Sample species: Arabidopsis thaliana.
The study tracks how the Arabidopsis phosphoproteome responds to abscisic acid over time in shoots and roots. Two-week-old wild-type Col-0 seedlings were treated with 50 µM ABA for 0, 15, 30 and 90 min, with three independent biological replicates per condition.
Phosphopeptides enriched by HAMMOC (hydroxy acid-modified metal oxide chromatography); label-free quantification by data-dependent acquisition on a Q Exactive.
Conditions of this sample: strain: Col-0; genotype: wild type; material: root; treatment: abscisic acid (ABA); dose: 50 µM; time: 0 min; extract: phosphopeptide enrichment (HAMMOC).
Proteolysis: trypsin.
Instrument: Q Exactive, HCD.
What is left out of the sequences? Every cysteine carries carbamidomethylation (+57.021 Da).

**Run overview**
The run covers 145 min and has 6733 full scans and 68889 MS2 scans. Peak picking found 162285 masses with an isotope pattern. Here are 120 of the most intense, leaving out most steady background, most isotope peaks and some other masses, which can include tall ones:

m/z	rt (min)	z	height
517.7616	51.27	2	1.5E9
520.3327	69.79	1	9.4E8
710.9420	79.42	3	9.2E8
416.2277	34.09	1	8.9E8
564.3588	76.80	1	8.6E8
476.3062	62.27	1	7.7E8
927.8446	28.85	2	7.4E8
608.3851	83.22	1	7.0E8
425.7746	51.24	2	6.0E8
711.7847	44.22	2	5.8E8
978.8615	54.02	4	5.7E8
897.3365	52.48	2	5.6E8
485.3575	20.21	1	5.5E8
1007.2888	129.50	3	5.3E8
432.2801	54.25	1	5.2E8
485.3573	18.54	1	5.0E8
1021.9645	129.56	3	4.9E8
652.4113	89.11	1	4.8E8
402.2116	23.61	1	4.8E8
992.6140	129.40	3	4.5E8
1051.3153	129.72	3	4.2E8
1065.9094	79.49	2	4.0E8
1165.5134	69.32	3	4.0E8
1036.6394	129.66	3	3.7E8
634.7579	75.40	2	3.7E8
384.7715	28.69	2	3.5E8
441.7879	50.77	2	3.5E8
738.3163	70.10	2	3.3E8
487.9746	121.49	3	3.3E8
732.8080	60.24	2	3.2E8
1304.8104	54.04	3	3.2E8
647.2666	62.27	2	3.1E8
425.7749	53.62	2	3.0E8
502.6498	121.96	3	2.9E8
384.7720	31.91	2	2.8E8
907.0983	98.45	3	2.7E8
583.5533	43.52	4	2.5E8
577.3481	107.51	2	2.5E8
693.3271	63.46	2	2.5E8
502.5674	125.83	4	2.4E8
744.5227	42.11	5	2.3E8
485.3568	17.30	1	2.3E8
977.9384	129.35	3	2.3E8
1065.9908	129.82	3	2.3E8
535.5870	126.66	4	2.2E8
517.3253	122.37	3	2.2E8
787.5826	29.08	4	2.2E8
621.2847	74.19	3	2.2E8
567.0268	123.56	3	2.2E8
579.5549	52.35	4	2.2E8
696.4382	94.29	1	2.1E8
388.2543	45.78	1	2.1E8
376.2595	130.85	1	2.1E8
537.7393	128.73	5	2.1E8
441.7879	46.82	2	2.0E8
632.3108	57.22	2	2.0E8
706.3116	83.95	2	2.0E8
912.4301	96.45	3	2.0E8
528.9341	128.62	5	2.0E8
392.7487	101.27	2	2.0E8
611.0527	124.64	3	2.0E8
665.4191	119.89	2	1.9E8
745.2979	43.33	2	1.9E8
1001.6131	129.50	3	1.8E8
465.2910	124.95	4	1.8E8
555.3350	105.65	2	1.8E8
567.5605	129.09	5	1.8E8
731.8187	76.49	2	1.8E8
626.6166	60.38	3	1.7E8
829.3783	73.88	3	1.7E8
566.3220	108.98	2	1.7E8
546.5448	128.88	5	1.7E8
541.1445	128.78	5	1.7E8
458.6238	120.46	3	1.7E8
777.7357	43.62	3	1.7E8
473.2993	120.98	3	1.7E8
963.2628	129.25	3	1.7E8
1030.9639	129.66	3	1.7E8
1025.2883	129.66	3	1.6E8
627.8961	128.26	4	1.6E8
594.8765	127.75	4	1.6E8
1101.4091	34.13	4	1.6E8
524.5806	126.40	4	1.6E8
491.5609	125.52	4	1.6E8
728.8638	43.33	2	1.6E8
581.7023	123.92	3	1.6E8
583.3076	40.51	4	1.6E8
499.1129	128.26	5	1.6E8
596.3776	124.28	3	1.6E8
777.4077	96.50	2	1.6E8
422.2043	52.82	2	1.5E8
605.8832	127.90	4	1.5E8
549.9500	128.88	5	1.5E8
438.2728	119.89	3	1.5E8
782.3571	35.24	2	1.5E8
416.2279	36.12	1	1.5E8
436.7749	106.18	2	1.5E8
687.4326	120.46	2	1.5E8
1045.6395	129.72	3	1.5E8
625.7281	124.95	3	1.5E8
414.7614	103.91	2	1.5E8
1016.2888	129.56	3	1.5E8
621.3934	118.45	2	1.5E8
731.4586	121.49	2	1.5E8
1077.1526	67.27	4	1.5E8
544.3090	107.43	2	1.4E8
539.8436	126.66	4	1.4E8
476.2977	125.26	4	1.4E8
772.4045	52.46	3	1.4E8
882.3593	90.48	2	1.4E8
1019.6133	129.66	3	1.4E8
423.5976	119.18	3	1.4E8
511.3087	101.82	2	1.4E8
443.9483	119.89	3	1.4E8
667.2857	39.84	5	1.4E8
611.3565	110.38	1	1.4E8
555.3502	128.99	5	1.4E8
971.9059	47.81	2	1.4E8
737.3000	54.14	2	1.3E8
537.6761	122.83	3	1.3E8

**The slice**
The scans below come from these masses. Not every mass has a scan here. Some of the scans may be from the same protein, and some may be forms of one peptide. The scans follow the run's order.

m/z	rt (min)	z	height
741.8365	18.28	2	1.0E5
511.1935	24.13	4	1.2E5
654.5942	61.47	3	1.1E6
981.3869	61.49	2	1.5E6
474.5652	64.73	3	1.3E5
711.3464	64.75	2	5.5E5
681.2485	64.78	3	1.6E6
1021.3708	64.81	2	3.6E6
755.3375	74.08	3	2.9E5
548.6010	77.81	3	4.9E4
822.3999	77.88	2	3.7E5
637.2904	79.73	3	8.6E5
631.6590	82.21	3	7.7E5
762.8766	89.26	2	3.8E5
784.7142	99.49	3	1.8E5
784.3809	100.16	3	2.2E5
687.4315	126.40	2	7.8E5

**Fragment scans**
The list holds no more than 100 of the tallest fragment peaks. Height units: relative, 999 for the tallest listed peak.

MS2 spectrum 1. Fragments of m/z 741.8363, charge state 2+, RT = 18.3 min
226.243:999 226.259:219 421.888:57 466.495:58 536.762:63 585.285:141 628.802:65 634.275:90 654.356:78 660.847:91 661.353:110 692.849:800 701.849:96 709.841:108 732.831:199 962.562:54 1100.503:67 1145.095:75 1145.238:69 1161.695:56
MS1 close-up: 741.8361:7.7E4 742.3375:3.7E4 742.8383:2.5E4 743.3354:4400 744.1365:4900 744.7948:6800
Potential peptides: no peptide assigned

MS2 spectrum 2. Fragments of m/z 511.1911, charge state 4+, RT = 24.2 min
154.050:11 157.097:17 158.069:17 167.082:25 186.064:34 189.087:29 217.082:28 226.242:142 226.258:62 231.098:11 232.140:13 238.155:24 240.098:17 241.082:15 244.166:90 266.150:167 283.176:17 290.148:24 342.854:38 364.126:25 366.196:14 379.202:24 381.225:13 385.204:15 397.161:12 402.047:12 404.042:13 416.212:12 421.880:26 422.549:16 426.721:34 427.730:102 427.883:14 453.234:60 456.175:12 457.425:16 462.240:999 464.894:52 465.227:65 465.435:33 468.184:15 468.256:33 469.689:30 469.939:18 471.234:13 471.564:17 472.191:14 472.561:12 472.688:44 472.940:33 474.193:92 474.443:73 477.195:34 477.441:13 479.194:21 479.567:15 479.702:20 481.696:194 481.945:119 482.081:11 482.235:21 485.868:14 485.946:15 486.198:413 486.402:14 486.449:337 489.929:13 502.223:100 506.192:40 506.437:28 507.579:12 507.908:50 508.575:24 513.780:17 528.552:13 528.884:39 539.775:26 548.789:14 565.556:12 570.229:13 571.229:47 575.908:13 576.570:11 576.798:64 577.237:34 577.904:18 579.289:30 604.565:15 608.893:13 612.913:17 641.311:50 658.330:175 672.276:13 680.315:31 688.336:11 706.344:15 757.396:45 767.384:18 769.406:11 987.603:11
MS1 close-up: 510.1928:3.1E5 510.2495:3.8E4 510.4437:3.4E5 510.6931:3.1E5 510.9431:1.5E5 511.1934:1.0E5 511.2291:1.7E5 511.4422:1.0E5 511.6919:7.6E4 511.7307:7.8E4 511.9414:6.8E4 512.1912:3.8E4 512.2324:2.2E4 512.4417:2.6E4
Potential peptides:
1. [Acetyl]-ATSEAEY[Phospho]ES[Phospho]DPEELNR (confidence 30%)
2. [Acetyl]-ATS[Phospho]EAEYES[Phospho]DPEELNR (confidence 15%)
3. [Acetyl]-AT[Phospho]SEAEYES[Phospho]DPEELNR (confidence 10%)
The site of the modification is ambiguous.
Labelled peaks (top candidate): y4++ = 266.150 | y6 = 757.396 | y6++ = 379.202 | b5 = 502.223

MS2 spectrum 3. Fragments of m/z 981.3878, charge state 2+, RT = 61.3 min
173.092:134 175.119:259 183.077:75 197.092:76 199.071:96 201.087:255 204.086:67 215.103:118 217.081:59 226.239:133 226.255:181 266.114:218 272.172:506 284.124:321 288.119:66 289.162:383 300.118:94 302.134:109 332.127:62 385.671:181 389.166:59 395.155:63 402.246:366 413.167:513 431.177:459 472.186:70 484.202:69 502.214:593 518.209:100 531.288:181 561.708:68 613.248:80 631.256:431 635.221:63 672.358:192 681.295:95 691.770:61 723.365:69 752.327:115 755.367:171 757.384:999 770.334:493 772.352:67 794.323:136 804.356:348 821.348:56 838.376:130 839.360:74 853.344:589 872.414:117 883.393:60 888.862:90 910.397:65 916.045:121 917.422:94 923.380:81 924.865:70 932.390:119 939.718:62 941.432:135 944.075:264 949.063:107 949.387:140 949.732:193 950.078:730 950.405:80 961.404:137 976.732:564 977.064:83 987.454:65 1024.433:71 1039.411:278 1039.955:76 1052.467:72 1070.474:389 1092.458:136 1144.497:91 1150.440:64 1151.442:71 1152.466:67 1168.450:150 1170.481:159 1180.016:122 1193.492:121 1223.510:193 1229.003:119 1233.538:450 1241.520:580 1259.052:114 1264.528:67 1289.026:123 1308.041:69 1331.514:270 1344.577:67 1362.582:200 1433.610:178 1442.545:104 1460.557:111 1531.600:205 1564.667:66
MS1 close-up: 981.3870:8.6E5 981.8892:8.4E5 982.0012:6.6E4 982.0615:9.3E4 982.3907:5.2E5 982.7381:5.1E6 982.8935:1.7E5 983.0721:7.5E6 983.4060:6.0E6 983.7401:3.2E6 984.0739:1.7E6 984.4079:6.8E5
Potential peptides:
1. [Acetyl]-ATSEAEYES[Phospho]DPEELNR (confidence 99%)
Labelled peaks: y1 = 175.119 | y2 = 289.162 | y3 = 402.246 | y4 = 531.288 | y6 = 757.384 | y7 = 872.414 | y8 = 1039.411 | y9 = 1168.450 | y10 = 1331.514 | y11 = 1460.557 | y12 = 1531.600 | y15++ = 924.865 | b2 = 215.103 | b3 = 302.134 | b4 = 431.177 | b5 = 502.214 | b6 = 631.256 | b7 = 794.323 | y8-H3PO4 = 941.432 | y9-H3PO4 = 1070.474 | y9-H2O = 1150.440 | y10-H3PO4 = 1233.538 | y11-H3PO4 = 1362.582 | y11-H2O = 1442.545 | y12-H3PO4 = 1433.610 | b2-H2O = 197.092 | b3-H2O = 284.124 | b4-H2O = 413.167 | b5-H2O = 484.202 | b6-H2O = 613.248 | precursor-H3PO4++ = 932.390 | internal EA-CO = 173.092 | internal EA-H2O = 183.077 | internal SE-H2O = 199.071 | internal EA = 201.087 | internal SE = 217.081 | internal SEA = 288.119 | internal TSEA = 389.166 | y9-H2O M+1 = 1151.442

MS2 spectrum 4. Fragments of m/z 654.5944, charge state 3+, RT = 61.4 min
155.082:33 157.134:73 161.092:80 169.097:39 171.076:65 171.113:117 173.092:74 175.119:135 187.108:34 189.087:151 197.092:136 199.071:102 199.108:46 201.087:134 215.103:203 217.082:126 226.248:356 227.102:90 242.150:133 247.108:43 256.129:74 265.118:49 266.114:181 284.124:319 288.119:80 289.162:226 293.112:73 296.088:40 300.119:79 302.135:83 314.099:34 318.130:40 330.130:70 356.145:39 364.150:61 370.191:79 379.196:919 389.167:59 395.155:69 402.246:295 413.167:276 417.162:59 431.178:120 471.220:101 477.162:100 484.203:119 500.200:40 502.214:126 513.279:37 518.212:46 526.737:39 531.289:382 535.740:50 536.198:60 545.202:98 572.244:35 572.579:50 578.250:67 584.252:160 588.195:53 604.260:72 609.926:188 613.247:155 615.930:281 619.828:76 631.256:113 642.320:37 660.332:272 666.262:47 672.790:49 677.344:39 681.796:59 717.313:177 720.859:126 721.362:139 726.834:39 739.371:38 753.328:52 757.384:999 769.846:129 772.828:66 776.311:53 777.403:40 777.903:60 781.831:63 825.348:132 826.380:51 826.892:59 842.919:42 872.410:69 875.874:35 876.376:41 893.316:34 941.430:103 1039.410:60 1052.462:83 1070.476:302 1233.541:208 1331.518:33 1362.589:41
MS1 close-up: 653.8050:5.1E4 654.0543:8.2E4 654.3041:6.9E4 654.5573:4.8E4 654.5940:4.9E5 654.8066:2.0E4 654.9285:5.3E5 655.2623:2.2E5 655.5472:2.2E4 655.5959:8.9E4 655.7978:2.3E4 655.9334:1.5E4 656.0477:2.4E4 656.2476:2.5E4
Same neutral mass as scan 3, in a different charge state and at about the same time. The peaks in common include that scan's y1, y2, y3, y4, y6, y7, y8 and y10.
Potential peptides:
1. [Acetyl]-ATSEAEYES[Phospho]DPEELNR (confidence 99%)
Labelled peaks: y1 = 175.119 | y2 = 289.162 | y3 = 402.246 | y4 = 531.289 | y5 = 660.332 | y6 = 757.384 | y6++ = 379.196 | y7 = 872.410 | y8 = 1039.410 | y10 = 1331.518 | y10++ = 666.262 | b2 = 215.103 | b3 = 302.135 | b4 = 431.178 | b5 = 502.214 | b6 = 631.256 | y4-H2O = 513.279 | y5-H2O = 642.320 | y6-H2O = 739.371 | y6-H2O++ = 370.191 | y8-H3PO4 = 941.430 | y8-H3PO4++ = 471.220 | y9-H3PO4 = 1070.476 | y9-H3PO4++ = 535.740 | y10-H3PO4 = 1233.541 | y11-H3PO4 = 1362.589 | y11-H3PO4++ = 681.796 | y12-H3PO4++ = 717.313 | y13-H3PO4++ = 781.831 | y14-H3PO4++ = 825.348 | y15-H3PO4++ = 875.874 | b2-H2O = 197.092 | b3-H2O = 284.124 | b4-H2O = 413.167 | b5-H2O = 484.203 | b6-H2O = 613.247 | b7-H2O = 776.311 | a2 = 187.108 | internal TS-CO = 161.092 | internal TS-H2O = 171.076 | internal EA-CO = 173.092 | internal TS = 189.087 | internal SE-H2O = 199.071 | internal PE-CO = 199.108 | internal EA = 201.087 | internal SE = 217.082 | internal PE = 227.102 | internal EY-CO = 265.118 | internal SEA = 288.119 | internal EY = 293.112 | internal TSE-H2O = 300.119 | internal TSE = 318.130 | internal EAE = 330.130 | internal PEE = 356.145 | internal AEY = 364.150 | internal TSEA = 389.167 | internal SEAE = 417.162 | y15-H3PO4++ M+1 = 876.376

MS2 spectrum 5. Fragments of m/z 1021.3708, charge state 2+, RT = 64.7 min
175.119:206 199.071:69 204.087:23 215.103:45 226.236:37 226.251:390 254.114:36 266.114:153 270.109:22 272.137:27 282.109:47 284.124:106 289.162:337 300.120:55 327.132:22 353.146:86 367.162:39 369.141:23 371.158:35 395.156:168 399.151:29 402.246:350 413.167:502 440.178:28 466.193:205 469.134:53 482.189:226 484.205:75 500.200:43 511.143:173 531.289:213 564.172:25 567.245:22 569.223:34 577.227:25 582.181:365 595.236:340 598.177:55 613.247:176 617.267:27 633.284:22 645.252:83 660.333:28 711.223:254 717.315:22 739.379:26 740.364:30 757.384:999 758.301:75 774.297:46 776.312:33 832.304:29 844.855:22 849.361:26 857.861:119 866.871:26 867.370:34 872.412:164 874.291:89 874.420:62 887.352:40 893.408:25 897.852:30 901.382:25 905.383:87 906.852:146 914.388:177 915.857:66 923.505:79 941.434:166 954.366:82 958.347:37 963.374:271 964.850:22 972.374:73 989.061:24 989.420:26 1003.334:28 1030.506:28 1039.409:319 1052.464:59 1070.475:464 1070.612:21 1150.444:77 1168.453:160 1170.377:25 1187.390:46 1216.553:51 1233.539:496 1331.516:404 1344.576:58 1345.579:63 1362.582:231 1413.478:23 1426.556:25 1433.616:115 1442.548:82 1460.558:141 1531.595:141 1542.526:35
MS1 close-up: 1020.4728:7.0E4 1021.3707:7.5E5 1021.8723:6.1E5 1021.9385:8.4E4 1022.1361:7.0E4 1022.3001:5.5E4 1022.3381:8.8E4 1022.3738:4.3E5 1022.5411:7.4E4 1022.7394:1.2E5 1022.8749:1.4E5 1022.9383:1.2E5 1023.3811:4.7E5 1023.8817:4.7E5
Against scan 4, this peptide measures about 79.97 Da heavier. The peaks in common include scan 4's y2, y3, y4, y5, y6, y7, y8 and y10. Moved by the same mass: scan 4's b4 to 511.143, b5 to 582.181, b6 to 711.223.
Potential peptides:
1. [Acetyl]-ATS[Phospho]EAEYES[Phospho]DPEELNR (confidence 98%)
Labelled peaks: y1 = 175.119 | y2 = 289.162 | y3 = 402.246 | y4 = 531.289 | y5 = 660.333 | y6 = 757.384 | y7 = 872.412 | y8 = 1039.409 | y9 = 1168.453 | y10 = 1331.516 | y11 = 1460.558 | y12 = 1531.595 | y15++ = 964.850 | b2 = 215.103 | b4 = 511.143 | b5 = 582.181 | b6 = 711.223 | b7 = 874.291 | b8 = 1003.334 | y2-NH3 = 272.137 | y6-H2O = 739.379 | y6-NH3 = 740.364 | y8-H3PO4 = 941.434 | y9-H3PO4 = 1070.475 | y9-H2O = 1150.444 | y10-H3PO4 = 1233.539 | y10-H3PO4++ = 617.267 | y11-H3PO4 = 1362.582 | y11-H2O = 1442.548 | y12-H3PO4 = 1433.616 | y12-H3PO4++ = 717.315 | y15-H3PO4++ = 915.857 | b3-H3PO4 = 284.124 | b4-H3PO4 = 413.167 | b5-H3PO4 = 484.205 | b5-H2O = 564.172 | b6-H3PO4 = 613.247 | b7-H3PO4 = 776.312 | b12-H3PO4 = 1413.478 | b13-H3PO4 = 1542.526 | precursor-H3PO4++ = 972.374 | internal TS[Phospho]EA = 469.134

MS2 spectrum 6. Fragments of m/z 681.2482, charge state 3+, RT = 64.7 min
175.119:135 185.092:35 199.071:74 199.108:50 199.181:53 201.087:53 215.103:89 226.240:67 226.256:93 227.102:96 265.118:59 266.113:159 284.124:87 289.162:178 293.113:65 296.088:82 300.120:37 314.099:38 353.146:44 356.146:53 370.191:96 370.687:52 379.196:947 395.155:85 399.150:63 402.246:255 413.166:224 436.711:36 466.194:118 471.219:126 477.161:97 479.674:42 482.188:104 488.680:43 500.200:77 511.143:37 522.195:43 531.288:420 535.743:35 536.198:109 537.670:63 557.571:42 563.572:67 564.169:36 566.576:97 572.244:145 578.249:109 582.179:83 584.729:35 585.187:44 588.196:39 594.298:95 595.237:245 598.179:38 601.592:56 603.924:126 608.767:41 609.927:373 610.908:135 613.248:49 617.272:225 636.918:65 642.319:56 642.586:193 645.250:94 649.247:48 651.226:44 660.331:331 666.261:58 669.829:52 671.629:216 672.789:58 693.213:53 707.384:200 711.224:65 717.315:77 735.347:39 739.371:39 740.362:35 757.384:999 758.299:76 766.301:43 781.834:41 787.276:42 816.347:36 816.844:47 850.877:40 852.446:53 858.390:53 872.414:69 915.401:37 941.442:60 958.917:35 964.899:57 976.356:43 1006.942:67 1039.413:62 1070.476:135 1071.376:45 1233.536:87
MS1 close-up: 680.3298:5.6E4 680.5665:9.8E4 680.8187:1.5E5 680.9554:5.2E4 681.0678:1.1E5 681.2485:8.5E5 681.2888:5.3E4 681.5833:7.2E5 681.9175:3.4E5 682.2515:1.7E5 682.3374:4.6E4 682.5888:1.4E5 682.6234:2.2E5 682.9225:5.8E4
The same neutral mass as scan 5, in a different charge state and at about the same time. Recurring here: that scan's y1, y2, y3, y4, y5, y6, y7 and y8.
Potential peptides:
1. [Acetyl]-ATS[Phospho]EAEYES[Phospho]DPEELNR (confidence 95%)
2. [Acetyl]-AT[Phospho]SEAEYES[Phospho]DPEELNR (confidence 5%)
The site of the modification is ambiguous.
Labelled peaks (top candidate): y1 = 175.119 | y2 = 289.162 | y3 = 402.246 | y4 = 531.288 | y5 = 660.331 | y6 = 757.384 | y6++ = 379.196 | y7 = 872.414 | y7++ = 436.711 | y8 = 1039.413 | y9++ = 584.729 | y10++ = 666.261 | y12++ = 766.301 | b2 = 215.103 | b4 = 511.143 | b5 = 582.179 | b6 = 711.224 | y5-H2O = 642.319 | y6-H2O = 739.371 | y6-NH3 = 740.362 | y6-H2O++ = 370.191 | y6-NH3++ = 370.687 | y8-H3PO4++ = 471.219 | y9-H3PO4 = 1070.476 | y9-H3PO4++ = 535.743 | y10-H3PO4 = 1233.536 | y10-H3PO4++ = 617.272 | y12-H3PO4++ = 717.315 | y13-H3PO4++ = 781.834 | b3-H3PO4 = 284.124 | b4-H3PO4 = 413.166 | b5-H2O = 564.169 | b6-H3PO4 = 613.248 | b6-H2O = 693.213 | internal PE-CO = 199.108 | internal EA = 201.087 | internal PE = 227.102 | internal EY-CO = 265.118 | internal EY = 293.113 | internal PEE = 356.146

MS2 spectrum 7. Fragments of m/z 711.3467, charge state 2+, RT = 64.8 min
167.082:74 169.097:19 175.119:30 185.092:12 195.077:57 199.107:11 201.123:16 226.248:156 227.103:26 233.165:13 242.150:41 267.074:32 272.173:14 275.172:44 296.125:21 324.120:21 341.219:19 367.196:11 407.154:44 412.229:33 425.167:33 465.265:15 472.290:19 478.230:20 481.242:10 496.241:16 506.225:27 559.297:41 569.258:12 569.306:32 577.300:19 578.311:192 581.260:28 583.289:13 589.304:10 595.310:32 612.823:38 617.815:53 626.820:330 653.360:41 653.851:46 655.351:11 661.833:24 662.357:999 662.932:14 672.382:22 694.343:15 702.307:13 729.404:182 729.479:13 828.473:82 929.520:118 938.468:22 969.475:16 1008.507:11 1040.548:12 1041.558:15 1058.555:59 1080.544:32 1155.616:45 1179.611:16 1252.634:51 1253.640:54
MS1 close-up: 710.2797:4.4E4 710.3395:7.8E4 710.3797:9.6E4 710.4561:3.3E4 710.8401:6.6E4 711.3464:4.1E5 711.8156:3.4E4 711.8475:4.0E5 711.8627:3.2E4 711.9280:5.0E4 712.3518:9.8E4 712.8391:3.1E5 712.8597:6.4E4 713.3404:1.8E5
Potential peptides:
1. VS[Phospho]PETVGLFHGAK (confidence 99%)
Labelled peaks: y3 = 275.172 | y4 = 412.229 | y5 = 559.297 | y6 = 672.382 | y7 = 729.404 | y8 = 828.473 | y9 = 929.520 | y9++ = 465.265 | y10 = 1058.555 | y11 = 1155.616 | y11++ = 578.311 | b2 = 267.074 | y2-NH3 = 201.123 | y6-NH3 = 655.351 | y10-H2O = 1040.548 | y11-H2O++ = 569.306 | y12-H3PO4++ = 612.823 | b2-H3PO4 = 169.097 | b5-H3PO4 = 496.241 | b6-H3PO4 = 595.310 | b12-H3PO4++ = 589.304 | precursor-H3PO4++ = 662.357 | internal PE-CO = 199.107 | internal PE = 227.103 | y10-H2O M+1 = 1041.558

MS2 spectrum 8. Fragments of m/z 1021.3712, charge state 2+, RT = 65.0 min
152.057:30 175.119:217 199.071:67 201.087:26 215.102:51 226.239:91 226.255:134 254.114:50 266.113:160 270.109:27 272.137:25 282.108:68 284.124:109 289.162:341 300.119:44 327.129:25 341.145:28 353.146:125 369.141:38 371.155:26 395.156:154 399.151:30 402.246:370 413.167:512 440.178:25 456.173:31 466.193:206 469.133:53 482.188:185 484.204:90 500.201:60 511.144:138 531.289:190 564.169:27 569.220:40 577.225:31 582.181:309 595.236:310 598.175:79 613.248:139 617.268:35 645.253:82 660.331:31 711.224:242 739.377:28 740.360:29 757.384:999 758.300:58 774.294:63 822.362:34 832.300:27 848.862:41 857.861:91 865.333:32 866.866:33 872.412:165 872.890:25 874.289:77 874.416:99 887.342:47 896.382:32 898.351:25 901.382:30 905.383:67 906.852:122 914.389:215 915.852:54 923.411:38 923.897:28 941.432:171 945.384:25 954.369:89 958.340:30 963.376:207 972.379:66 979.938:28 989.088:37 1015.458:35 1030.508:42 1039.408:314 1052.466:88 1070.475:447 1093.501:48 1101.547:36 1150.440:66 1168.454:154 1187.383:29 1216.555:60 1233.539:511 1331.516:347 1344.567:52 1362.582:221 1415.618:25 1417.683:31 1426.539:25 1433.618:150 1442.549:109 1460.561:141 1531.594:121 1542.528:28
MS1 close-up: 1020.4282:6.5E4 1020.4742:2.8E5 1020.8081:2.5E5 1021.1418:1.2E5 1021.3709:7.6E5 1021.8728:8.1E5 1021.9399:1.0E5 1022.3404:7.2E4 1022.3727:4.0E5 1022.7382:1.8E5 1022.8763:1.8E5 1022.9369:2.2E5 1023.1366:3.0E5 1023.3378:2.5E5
The same precursor as scan 5 and at about the same time. Recurring here: that scan's y5, y6, y7, y8, y9, y10, y11 and y12.
Potential peptides:
1. [Acetyl]-ATS[Phospho]EAEYES[Phospho]DPEELNR (confidence 98%)
Labelled peaks: y1 = 175.119 | y2 = 289.162 | y3 = 402.246 | y4 = 531.289 | y5 = 660.331 | y6 = 757.384 | y7 = 872.412 | y8 = 1039.408 | y9 = 1168.454 | y10 = 1331.516 | y11 = 1460.561 | y12 = 1531.594 | b2 = 215.102 | b4 = 511.144 | b5 = 582.181 | b6 = 711.224 | b7 = 874.289 | y2-NH3 = 272.137 | y6-H2O = 739.377 | y6-NH3 = 740.360 | y8-H3PO4 = 941.432 | y9-H3PO4 = 1070.475 | y9-H2O = 1150.440 | y10-H3PO4 = 1233.539 | y10-H3PO4++ = 617.268 | y11-H3PO4 = 1362.582 | y11-H2O = 1442.549 | y12-H3PO4 = 1433.618 | y14-H3PO4++ = 865.333 | y15-H3PO4++ = 915.852 | b3-H3PO4 = 284.124 | b4-H3PO4 = 413.167 | b5-H3PO4 = 484.204 | b5-H2O = 564.169 | b6-H3PO4 = 613.248 | b10-H3PO4 = 1187.383 | b13-H3PO4 = 1542.528 | precursor-H3PO4++ = 972.379 | internal EA = 201.087 | internal TS[Phospho]EA = 469.133

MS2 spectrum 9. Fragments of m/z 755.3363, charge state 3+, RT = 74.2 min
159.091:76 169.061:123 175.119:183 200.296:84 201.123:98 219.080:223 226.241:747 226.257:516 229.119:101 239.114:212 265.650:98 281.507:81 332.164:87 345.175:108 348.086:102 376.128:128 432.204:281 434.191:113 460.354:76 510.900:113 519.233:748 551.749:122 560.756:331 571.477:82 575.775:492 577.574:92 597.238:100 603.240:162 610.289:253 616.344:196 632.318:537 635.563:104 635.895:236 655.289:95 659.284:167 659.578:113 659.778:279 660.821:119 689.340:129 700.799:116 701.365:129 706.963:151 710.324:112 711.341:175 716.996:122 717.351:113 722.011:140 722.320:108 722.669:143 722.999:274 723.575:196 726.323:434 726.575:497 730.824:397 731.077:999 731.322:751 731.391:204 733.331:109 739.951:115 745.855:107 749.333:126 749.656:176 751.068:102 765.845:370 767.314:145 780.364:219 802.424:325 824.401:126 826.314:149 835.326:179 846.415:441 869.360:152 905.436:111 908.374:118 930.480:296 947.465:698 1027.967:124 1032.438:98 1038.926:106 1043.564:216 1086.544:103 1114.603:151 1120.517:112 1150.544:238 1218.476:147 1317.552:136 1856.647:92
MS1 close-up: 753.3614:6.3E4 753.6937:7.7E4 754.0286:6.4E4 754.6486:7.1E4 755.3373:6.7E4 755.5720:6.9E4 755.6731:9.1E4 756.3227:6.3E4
Potential peptides:
1. THSLSANS[Phospho]PENVTDVISPCR (confidence 95%)
Labelled peaks: y1 = 175.119 | y3 = 432.204 | y4 = 519.233 | y5 = 632.318 | y6 = 731.391 | y7 = 846.415 | y8 = 947.465 | b2 = 239.114 | b7 = 711.341 | b11 = 1218.476 | b12 = 1317.552 | b12++ = 659.284 | b14++ = 767.314 | b8-H3PO4 = 780.364 | b11-H3PO4 = 1120.517 | b11-H3PO4++ = 560.756 | b12-H3PO4++ = 610.289 | b13-H3PO4++ = 660.821 | b13-H2O++ = 700.799 | b16-H3PO4++ = 824.401 | precursor-H3PO4+++ = 722.669 | precursor-H2O+++ = 749.333 | precursor-NH3+++ = 749.656 | precursor-H3PO4+++ M+1 = 722.999

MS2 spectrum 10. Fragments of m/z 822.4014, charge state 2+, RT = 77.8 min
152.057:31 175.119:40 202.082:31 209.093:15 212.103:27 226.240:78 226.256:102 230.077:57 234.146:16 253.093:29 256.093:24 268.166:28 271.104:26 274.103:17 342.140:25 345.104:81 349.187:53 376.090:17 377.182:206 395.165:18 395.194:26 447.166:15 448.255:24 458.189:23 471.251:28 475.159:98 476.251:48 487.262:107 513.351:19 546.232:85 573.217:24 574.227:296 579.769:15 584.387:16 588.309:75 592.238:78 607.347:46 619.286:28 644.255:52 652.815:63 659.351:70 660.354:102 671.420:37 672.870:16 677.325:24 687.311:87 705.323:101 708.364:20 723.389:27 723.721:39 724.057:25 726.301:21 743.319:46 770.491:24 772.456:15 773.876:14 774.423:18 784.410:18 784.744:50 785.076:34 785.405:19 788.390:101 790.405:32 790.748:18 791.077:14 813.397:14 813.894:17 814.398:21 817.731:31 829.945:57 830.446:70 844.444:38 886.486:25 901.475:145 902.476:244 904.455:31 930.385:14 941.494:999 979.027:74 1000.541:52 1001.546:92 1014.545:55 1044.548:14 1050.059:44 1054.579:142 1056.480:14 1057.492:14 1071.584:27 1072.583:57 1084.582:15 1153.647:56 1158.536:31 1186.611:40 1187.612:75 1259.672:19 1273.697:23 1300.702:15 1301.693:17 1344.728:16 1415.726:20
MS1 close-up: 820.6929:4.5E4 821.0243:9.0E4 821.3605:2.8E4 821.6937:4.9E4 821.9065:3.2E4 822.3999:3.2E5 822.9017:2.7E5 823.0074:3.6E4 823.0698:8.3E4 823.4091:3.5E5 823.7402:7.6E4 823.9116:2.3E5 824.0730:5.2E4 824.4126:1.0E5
Potential peptides:
1. NDDLDAVLEATPQSR (confidence 99%)
Labelled peaks: y1 = 175.119 | y4 = 487.262 | y5 = 588.309 | y6 = 659.351 | y7 = 788.390 | y8 = 901.475 | y9 = 1000.541 | y10 = 1071.584 | y11 = 1186.611 | b2 = 230.077 | b3 = 345.104 | b4 = 458.189 | b5 = 573.217 | b6 = 644.255 | b7 = 743.319 | b10 = 1056.480 | b7-NH3 = 726.301 | a2 = 202.082 | precursor-H2O++ = 813.397 | precursor-NH3++ = 813.894 | precursor-NH3++ M+1 = 814.398 | b10 M+1 = 1057.492

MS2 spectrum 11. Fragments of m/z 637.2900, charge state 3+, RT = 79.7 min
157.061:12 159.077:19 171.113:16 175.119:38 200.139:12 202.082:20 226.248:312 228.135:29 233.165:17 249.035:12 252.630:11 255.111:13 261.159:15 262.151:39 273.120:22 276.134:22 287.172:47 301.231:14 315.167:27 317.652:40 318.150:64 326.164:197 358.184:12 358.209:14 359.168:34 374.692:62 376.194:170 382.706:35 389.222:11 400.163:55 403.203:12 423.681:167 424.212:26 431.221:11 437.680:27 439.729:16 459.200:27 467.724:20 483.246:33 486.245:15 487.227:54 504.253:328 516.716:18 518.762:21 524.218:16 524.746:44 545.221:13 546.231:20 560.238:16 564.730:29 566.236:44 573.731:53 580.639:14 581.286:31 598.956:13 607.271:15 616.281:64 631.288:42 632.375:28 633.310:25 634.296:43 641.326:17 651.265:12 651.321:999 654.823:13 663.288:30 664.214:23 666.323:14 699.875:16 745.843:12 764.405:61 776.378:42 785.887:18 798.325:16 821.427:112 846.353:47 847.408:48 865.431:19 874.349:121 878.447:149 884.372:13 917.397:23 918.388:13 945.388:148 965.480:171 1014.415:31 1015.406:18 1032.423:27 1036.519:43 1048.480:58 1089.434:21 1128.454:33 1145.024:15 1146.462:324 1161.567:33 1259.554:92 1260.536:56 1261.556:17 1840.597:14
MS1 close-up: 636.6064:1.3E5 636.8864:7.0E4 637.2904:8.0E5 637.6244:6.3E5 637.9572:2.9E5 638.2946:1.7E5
Potential peptides:
1. FDHPS[Phospho]PLASGGIFQNSR (confidence 99%)
Labelled peaks: y1 = 175.119 | y2 = 262.151 | y3 = 376.194 | y4 = 504.253 | y4++ = 252.630 | y5 = 651.321 | y5++ = 326.164 | y6 = 764.405 | y6++ = 382.706 | y7 = 821.427 | y8 = 878.447 | y8++ = 439.729 | y9 = 965.480 | y9++ = 483.246 | y10 = 1036.519 | y10++ = 518.762 | b3 = 400.163 | b5 = 664.214 | b7 = 874.349 | b7++ = 437.680 | b8 = 945.388 | b9 = 1032.423 | b9++ = 516.716 | b10 = 1089.434 | b10++ = 545.221 | b11 = 1146.462 | b11++ = 573.731 | b12 = 1259.554 | y3-H2O = 358.184 | y3-NH3 = 359.168 | y4-H2O = 486.245 | y4-NH3 = 487.227 | y5-H2O = 633.310 | y5-NH3 = 634.296 | y5-NH3++ = 317.652 | b5-H3PO4 = 566.236 | b6-H3PO4 = 663.288 | b7-H3PO4 = 776.378 | b8-H3PO4 = 847.408 | b8-H3PO4++ = 424.212 | b9-H2O = 1014.415 | b9-H3PO4++ = 467.724 | b11-H3PO4 = 1048.480 | b11-H2O = 1128.454 | b11-H3PO4++ = 524.746 | b11-H2O++ = 564.730 | b12-H3PO4 = 1161.567 | b12-H3PO4++ = 581.286 | b13-H3PO4++ = 654.823 | a7 = 846.353 | a8 = 917.397 | precursor-H2O+++ = 631.288 | internal AS = 159.077 | internal GI = 171.113 | internal NS = 202.082 | internal GGI = 228.135 | internal IF-CO = 233.165 | internal IF = 261.159 | internal ASGG = 273.120 | internal FQ = 276.134 | internal SGGI = 315.167 | internal IFQ = 389.222 | internal PS[Phospho]PLA = 546.231

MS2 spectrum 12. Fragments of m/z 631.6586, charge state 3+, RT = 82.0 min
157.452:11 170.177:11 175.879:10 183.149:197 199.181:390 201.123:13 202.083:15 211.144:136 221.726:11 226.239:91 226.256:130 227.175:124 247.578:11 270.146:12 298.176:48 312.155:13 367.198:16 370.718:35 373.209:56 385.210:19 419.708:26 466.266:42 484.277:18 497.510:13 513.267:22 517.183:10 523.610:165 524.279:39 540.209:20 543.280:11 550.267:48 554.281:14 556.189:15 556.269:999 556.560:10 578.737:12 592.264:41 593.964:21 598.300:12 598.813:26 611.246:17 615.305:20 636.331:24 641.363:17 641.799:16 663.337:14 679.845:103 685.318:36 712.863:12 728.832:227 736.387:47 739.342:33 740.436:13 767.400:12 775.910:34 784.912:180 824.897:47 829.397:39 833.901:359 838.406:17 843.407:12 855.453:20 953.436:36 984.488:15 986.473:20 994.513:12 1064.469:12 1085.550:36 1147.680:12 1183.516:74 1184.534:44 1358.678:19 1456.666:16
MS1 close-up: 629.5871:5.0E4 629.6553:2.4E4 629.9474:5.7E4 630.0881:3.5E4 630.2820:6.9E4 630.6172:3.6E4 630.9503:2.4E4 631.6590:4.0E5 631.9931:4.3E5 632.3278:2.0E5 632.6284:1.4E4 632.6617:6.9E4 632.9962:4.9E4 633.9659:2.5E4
Potential peptides:
1. LIPLSSVTEDVKAS[Phospho]PEK (confidence 99%)
Labelled peaks: y3 = 373.209 | y4 = 540.209 | y5 = 611.246 | y6 = 739.342 | y7 = 838.406 | y7++ = 419.708 | y8 = 953.436 | y10 = 1183.516 | y10++ = 592.264 | y11++ = 641.799 | y12++ = 685.318 | y13 = 1456.666 | y13++ = 728.832 | y15++ = 833.901 | y15+++ = 556.269 | y16+++ = 593.964 | b2 = 227.175 | y5-H3PO4 = 513.267 | y6-H3PO4 = 641.363 | y7-H3PO4 = 740.436 | y7-H3PO4++ = 370.718 | y8-H3PO4 = 855.453 | y9-H3PO4 = 984.488 | y9-H2O = 1064.469 | y10-H3PO4 = 1085.550 | y10-H3PO4++ = 543.280 | y12-H3PO4++ = 636.331 | y13-H3PO4 = 1358.678 | y13-H3PO4++ = 679.845 | y14-H3PO4++ = 736.387 | y15-H3PO4++ = 784.912 | y15-H2O++ = 824.897 | a2 = 199.181 | internal IP-CO = 183.149 | internal LS = 201.123 | internal IP = 211.144 | internal PLS = 298.176 | internal PLSS = 385.210 | internal PLSSV = 484.277

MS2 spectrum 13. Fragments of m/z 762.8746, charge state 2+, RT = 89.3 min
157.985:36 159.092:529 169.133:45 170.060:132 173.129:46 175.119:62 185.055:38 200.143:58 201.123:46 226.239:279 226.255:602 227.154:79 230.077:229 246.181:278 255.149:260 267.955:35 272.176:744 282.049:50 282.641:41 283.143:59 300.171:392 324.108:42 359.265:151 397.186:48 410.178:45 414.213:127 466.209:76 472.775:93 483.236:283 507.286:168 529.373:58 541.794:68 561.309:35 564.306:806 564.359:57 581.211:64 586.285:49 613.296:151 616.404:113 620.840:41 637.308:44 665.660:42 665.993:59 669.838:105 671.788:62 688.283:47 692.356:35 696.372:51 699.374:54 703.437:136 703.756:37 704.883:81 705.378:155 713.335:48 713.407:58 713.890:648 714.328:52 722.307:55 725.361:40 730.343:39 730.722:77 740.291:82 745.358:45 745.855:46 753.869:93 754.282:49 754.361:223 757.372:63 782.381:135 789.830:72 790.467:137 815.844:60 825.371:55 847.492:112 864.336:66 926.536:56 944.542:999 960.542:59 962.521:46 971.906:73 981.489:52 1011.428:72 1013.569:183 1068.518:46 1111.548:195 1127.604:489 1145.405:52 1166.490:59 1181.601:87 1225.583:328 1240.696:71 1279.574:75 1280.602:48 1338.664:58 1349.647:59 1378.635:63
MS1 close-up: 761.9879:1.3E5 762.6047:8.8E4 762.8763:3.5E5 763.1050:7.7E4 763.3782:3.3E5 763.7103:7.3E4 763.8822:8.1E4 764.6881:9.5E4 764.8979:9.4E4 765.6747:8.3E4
Potential peptides:
1. WLNS[Phospho]PGSSSGLIVK (confidence 99%)
Labelled peaks: y2 = 246.181 | y3 = 359.265 | y5 = 529.373 | y6 = 616.404 | y7 = 703.437 | y8 = 790.467 | y9 = 847.492 | y10 = 944.542 | y10++ = 472.775 | y11 = 1111.548 | y12 = 1225.583 | y12++ = 613.296 | y13 = 1338.664 | y13++ = 669.838 | b2 = 300.171 | b3 = 414.213 | b4 = 581.211 | b11 = 1166.490 | b12 = 1279.574 | b13 = 1378.635 | y10-H2O = 926.536 | y11-H3PO4 = 1013.569 | y11-H3PO4++ = 507.286 | y12-H3PO4 = 1127.604 | y12-H3PO4++ = 564.306 | y13-H3PO4 = 1240.696 | b3-NH3 = 397.186 | b4-H3PO4 = 483.236 | b6-H3PO4 = 637.308 | b11-H3PO4 = 1068.518 | b12-H3PO4 = 1181.601 | a2 = 272.176 | precursor-H3PO4++ = 713.890 | precursor-H2O++ = 753.869 | precursor-NH3++ = 754.361 | internal NS[Phospho] = 282.049 | imm W = 159.092

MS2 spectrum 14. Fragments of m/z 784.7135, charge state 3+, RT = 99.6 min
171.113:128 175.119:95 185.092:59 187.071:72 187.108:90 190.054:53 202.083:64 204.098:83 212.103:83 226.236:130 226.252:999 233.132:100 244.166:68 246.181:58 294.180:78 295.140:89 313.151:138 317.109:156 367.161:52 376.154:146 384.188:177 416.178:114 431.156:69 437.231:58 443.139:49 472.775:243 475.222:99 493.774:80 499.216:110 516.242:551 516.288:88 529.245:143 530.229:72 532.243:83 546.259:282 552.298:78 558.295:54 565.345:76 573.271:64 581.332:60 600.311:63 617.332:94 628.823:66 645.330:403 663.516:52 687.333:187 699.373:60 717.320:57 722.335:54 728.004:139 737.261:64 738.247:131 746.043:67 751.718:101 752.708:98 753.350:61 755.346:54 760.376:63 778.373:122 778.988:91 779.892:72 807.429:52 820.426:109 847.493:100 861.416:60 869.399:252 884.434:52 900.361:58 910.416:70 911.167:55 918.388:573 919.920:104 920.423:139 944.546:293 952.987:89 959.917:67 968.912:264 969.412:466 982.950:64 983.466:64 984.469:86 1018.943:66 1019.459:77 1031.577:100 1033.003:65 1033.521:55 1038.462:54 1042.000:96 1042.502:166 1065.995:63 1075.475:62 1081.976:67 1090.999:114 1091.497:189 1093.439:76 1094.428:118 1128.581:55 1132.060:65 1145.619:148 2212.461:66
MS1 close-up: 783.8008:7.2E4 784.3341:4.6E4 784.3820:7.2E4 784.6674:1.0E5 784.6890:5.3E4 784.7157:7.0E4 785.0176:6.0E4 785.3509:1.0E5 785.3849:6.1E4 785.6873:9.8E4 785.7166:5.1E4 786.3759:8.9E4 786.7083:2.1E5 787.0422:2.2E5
Potential peptides:
1. SVSSS[Phospho]PAPNWLNSPGSSSGLIVK at M+1 (confidence 55%)
2. SVSS[Phospho]SPAPNWLNSPGSSSGLIVK at M+1 (confidence 15%)
3. SVS[Phospho]SSPAPNWLNSPGSSSGLIVK at M+1 (confidence 10%)
The site of the modification is ambiguous.
Labelled peaks (top candidate): y2 = 246.181 | y9 = 847.493 | y10 = 944.546 | y10++ = 472.775 | y11 = 1031.577 | y11++ = 516.288 | y12 = 1145.619 | b2 = 187.108 | b10 = 1093.439 | y12-NH3 = 1128.581 | precursor-H3PO4+++ = 751.718 | precursor-H2O+++ = 778.373

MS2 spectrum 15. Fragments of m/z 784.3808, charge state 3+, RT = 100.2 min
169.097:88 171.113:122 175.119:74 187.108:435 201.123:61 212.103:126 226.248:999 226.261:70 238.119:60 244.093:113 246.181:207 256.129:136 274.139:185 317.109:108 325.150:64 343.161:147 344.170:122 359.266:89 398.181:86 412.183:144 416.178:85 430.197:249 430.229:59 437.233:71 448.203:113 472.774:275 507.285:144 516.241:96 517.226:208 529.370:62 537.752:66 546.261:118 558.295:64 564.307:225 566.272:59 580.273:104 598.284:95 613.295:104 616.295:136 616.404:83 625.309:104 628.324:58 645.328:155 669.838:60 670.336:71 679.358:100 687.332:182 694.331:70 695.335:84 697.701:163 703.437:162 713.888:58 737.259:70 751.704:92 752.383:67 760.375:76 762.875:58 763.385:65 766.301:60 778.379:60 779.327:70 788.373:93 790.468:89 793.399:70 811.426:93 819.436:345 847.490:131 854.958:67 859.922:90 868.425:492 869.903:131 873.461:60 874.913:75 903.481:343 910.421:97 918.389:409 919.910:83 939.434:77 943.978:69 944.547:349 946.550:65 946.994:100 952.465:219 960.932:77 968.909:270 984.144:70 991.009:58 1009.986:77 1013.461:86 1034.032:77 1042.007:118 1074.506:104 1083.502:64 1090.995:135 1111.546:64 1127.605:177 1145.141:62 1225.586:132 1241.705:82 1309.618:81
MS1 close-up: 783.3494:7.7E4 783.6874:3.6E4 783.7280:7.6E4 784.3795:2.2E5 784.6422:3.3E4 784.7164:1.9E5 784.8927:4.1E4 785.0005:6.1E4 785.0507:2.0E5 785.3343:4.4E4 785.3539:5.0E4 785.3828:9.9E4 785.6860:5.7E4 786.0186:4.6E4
Relative to scan 13, the neutral mass is about 826.39 Da heavier. Shared peaks include scan 13's y8, y9, y10, y10++, y11, y12, y12++ and y13++.
Potential peptides:
1. SVSSSPAPNWLNS[Phospho]PGSSSGLIVK (confidence 99%)
Labelled peaks: y2 = 246.181 | y3 = 359.266 | y5 = 529.370 | y6 = 616.404 | y7 = 703.437 | y8 = 790.468 | y9 = 847.490 | y10 = 944.547 | y10++ = 472.774 | y11 = 1111.546 | y12 = 1225.586 | y12++ = 613.295 | y13++ = 669.838 | y14++ = 762.875 | y16++ = 868.425 | y18++ = 952.465 | b2 = 187.108 | b3 = 274.139 | b5 = 448.203 | b7 = 616.295 | b10 = 1013.461 | y11-H3PO4++ = 507.285 | y12-H3PO4 = 1127.605 | y12-H3PO4++ = 564.307 | y14-H3PO4++ = 713.888 | y16-H3PO4++ = 819.436 | y17-H3PO4++ = 854.958 | y18-H3PO4++ = 903.481 | y19-H3PO4++ = 946.994 | y21-H3PO4++ = 1034.032 | y21-NH3++ = 1074.506 | b2-H2O = 169.097 | b3-H2O = 256.129 | b4-H2O = 343.161 | b5-H2O = 430.197 | b7-H2O = 598.284 | b8-H2O = 695.335 | b13-H3PO4 = 1309.618 | precursor-H2O+++ = 778.379 | internal GL = 171.113 | internal PN = 212.103 | internal PNW = 398.181 | internal PGSSS = 416.178 | internal PAPNW = 566.272 | internal PNWLN = 625.309 | internal PAPNWL = 679.358 | y13++ M+1 = 670.336

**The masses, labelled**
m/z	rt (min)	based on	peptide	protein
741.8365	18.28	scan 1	no label	-
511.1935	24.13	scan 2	[Acetyl]-ATSEAEY[Phospho]ES[Phospho]DPEELNR (only a guess)	Btz domain-containing protein (A0A654EC30), if the peptide is right
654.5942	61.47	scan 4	[Acetyl]-ATSEAEYES[Phospho]DPEELNR	Btz domain-containing protein (A0A654EC30)
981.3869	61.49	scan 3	[Acetyl]-ATSEAEYES[Phospho]DPEELNR	Btz domain-containing protein (A0A654EC30)
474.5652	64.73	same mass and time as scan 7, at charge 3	VS[Phospho]PETVGLFHGAK	Uncharacterized protein (A0A178UJ04)
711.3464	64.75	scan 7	VS[Phospho]PETVGLFHGAK	Uncharacterized protein (A0A178UJ04)
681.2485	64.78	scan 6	[Acetyl]-ATS[Phospho]EAEYES[Phospho]DPEELNR (site uncertain)	Btz domain-containing protein (A0A654EC30)
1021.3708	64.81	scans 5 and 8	[Acetyl]-ATS[Phospho]EAEYES[Phospho]DPEELNR	Btz domain-containing protein (A0A654EC30)
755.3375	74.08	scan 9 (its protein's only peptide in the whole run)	THSLSANS[Phospho]PENVTDVISPCR	JMJ29 (rests on one peptide)
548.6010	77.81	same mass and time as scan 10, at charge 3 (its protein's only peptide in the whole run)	NDDLDAVLEATPQSR	Uncharacterized protein (A0A5S9UQ30) (rests on one peptide)
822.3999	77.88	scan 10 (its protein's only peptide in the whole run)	NDDLDAVLEATPQSR	Uncharacterized protein (A0A5S9UQ30) (rests on one peptide)
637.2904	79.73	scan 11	FDHPS[Phospho]PLASGGIFQNSR	At4g26480
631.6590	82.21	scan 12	LIPLSSVTEDVKAS[Phospho]PEK	Uncharacterized protein (A0A178UJ04)
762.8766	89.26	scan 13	WLNS[Phospho]PGSSSGLIVK	At4g26480
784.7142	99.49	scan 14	SVSSS[Phospho]PAPNWLNSPGSSSGLIVK at M+1 (uncertain)	At4g26480, if the peptide is right
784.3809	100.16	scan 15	SVSSSPAPNWLNS[Phospho]PGSSSGLIVK	At4g26480
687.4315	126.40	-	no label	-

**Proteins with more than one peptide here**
- Scans 7 and 12: 2 peptides of Uncharacterized protein (AXX17_At5g58320, A0A178UJ04). These scans cover residues 218-234 and 289-301 of its 524 residues.
- Scans 11, 13 and 15: 3 peptides of KH domain-containing protein At4g26480 (At4g26480, Q0WLR1). These scans cover residues 106-122 and 137-159 of its 308 residues. Scan 14 may belong here too.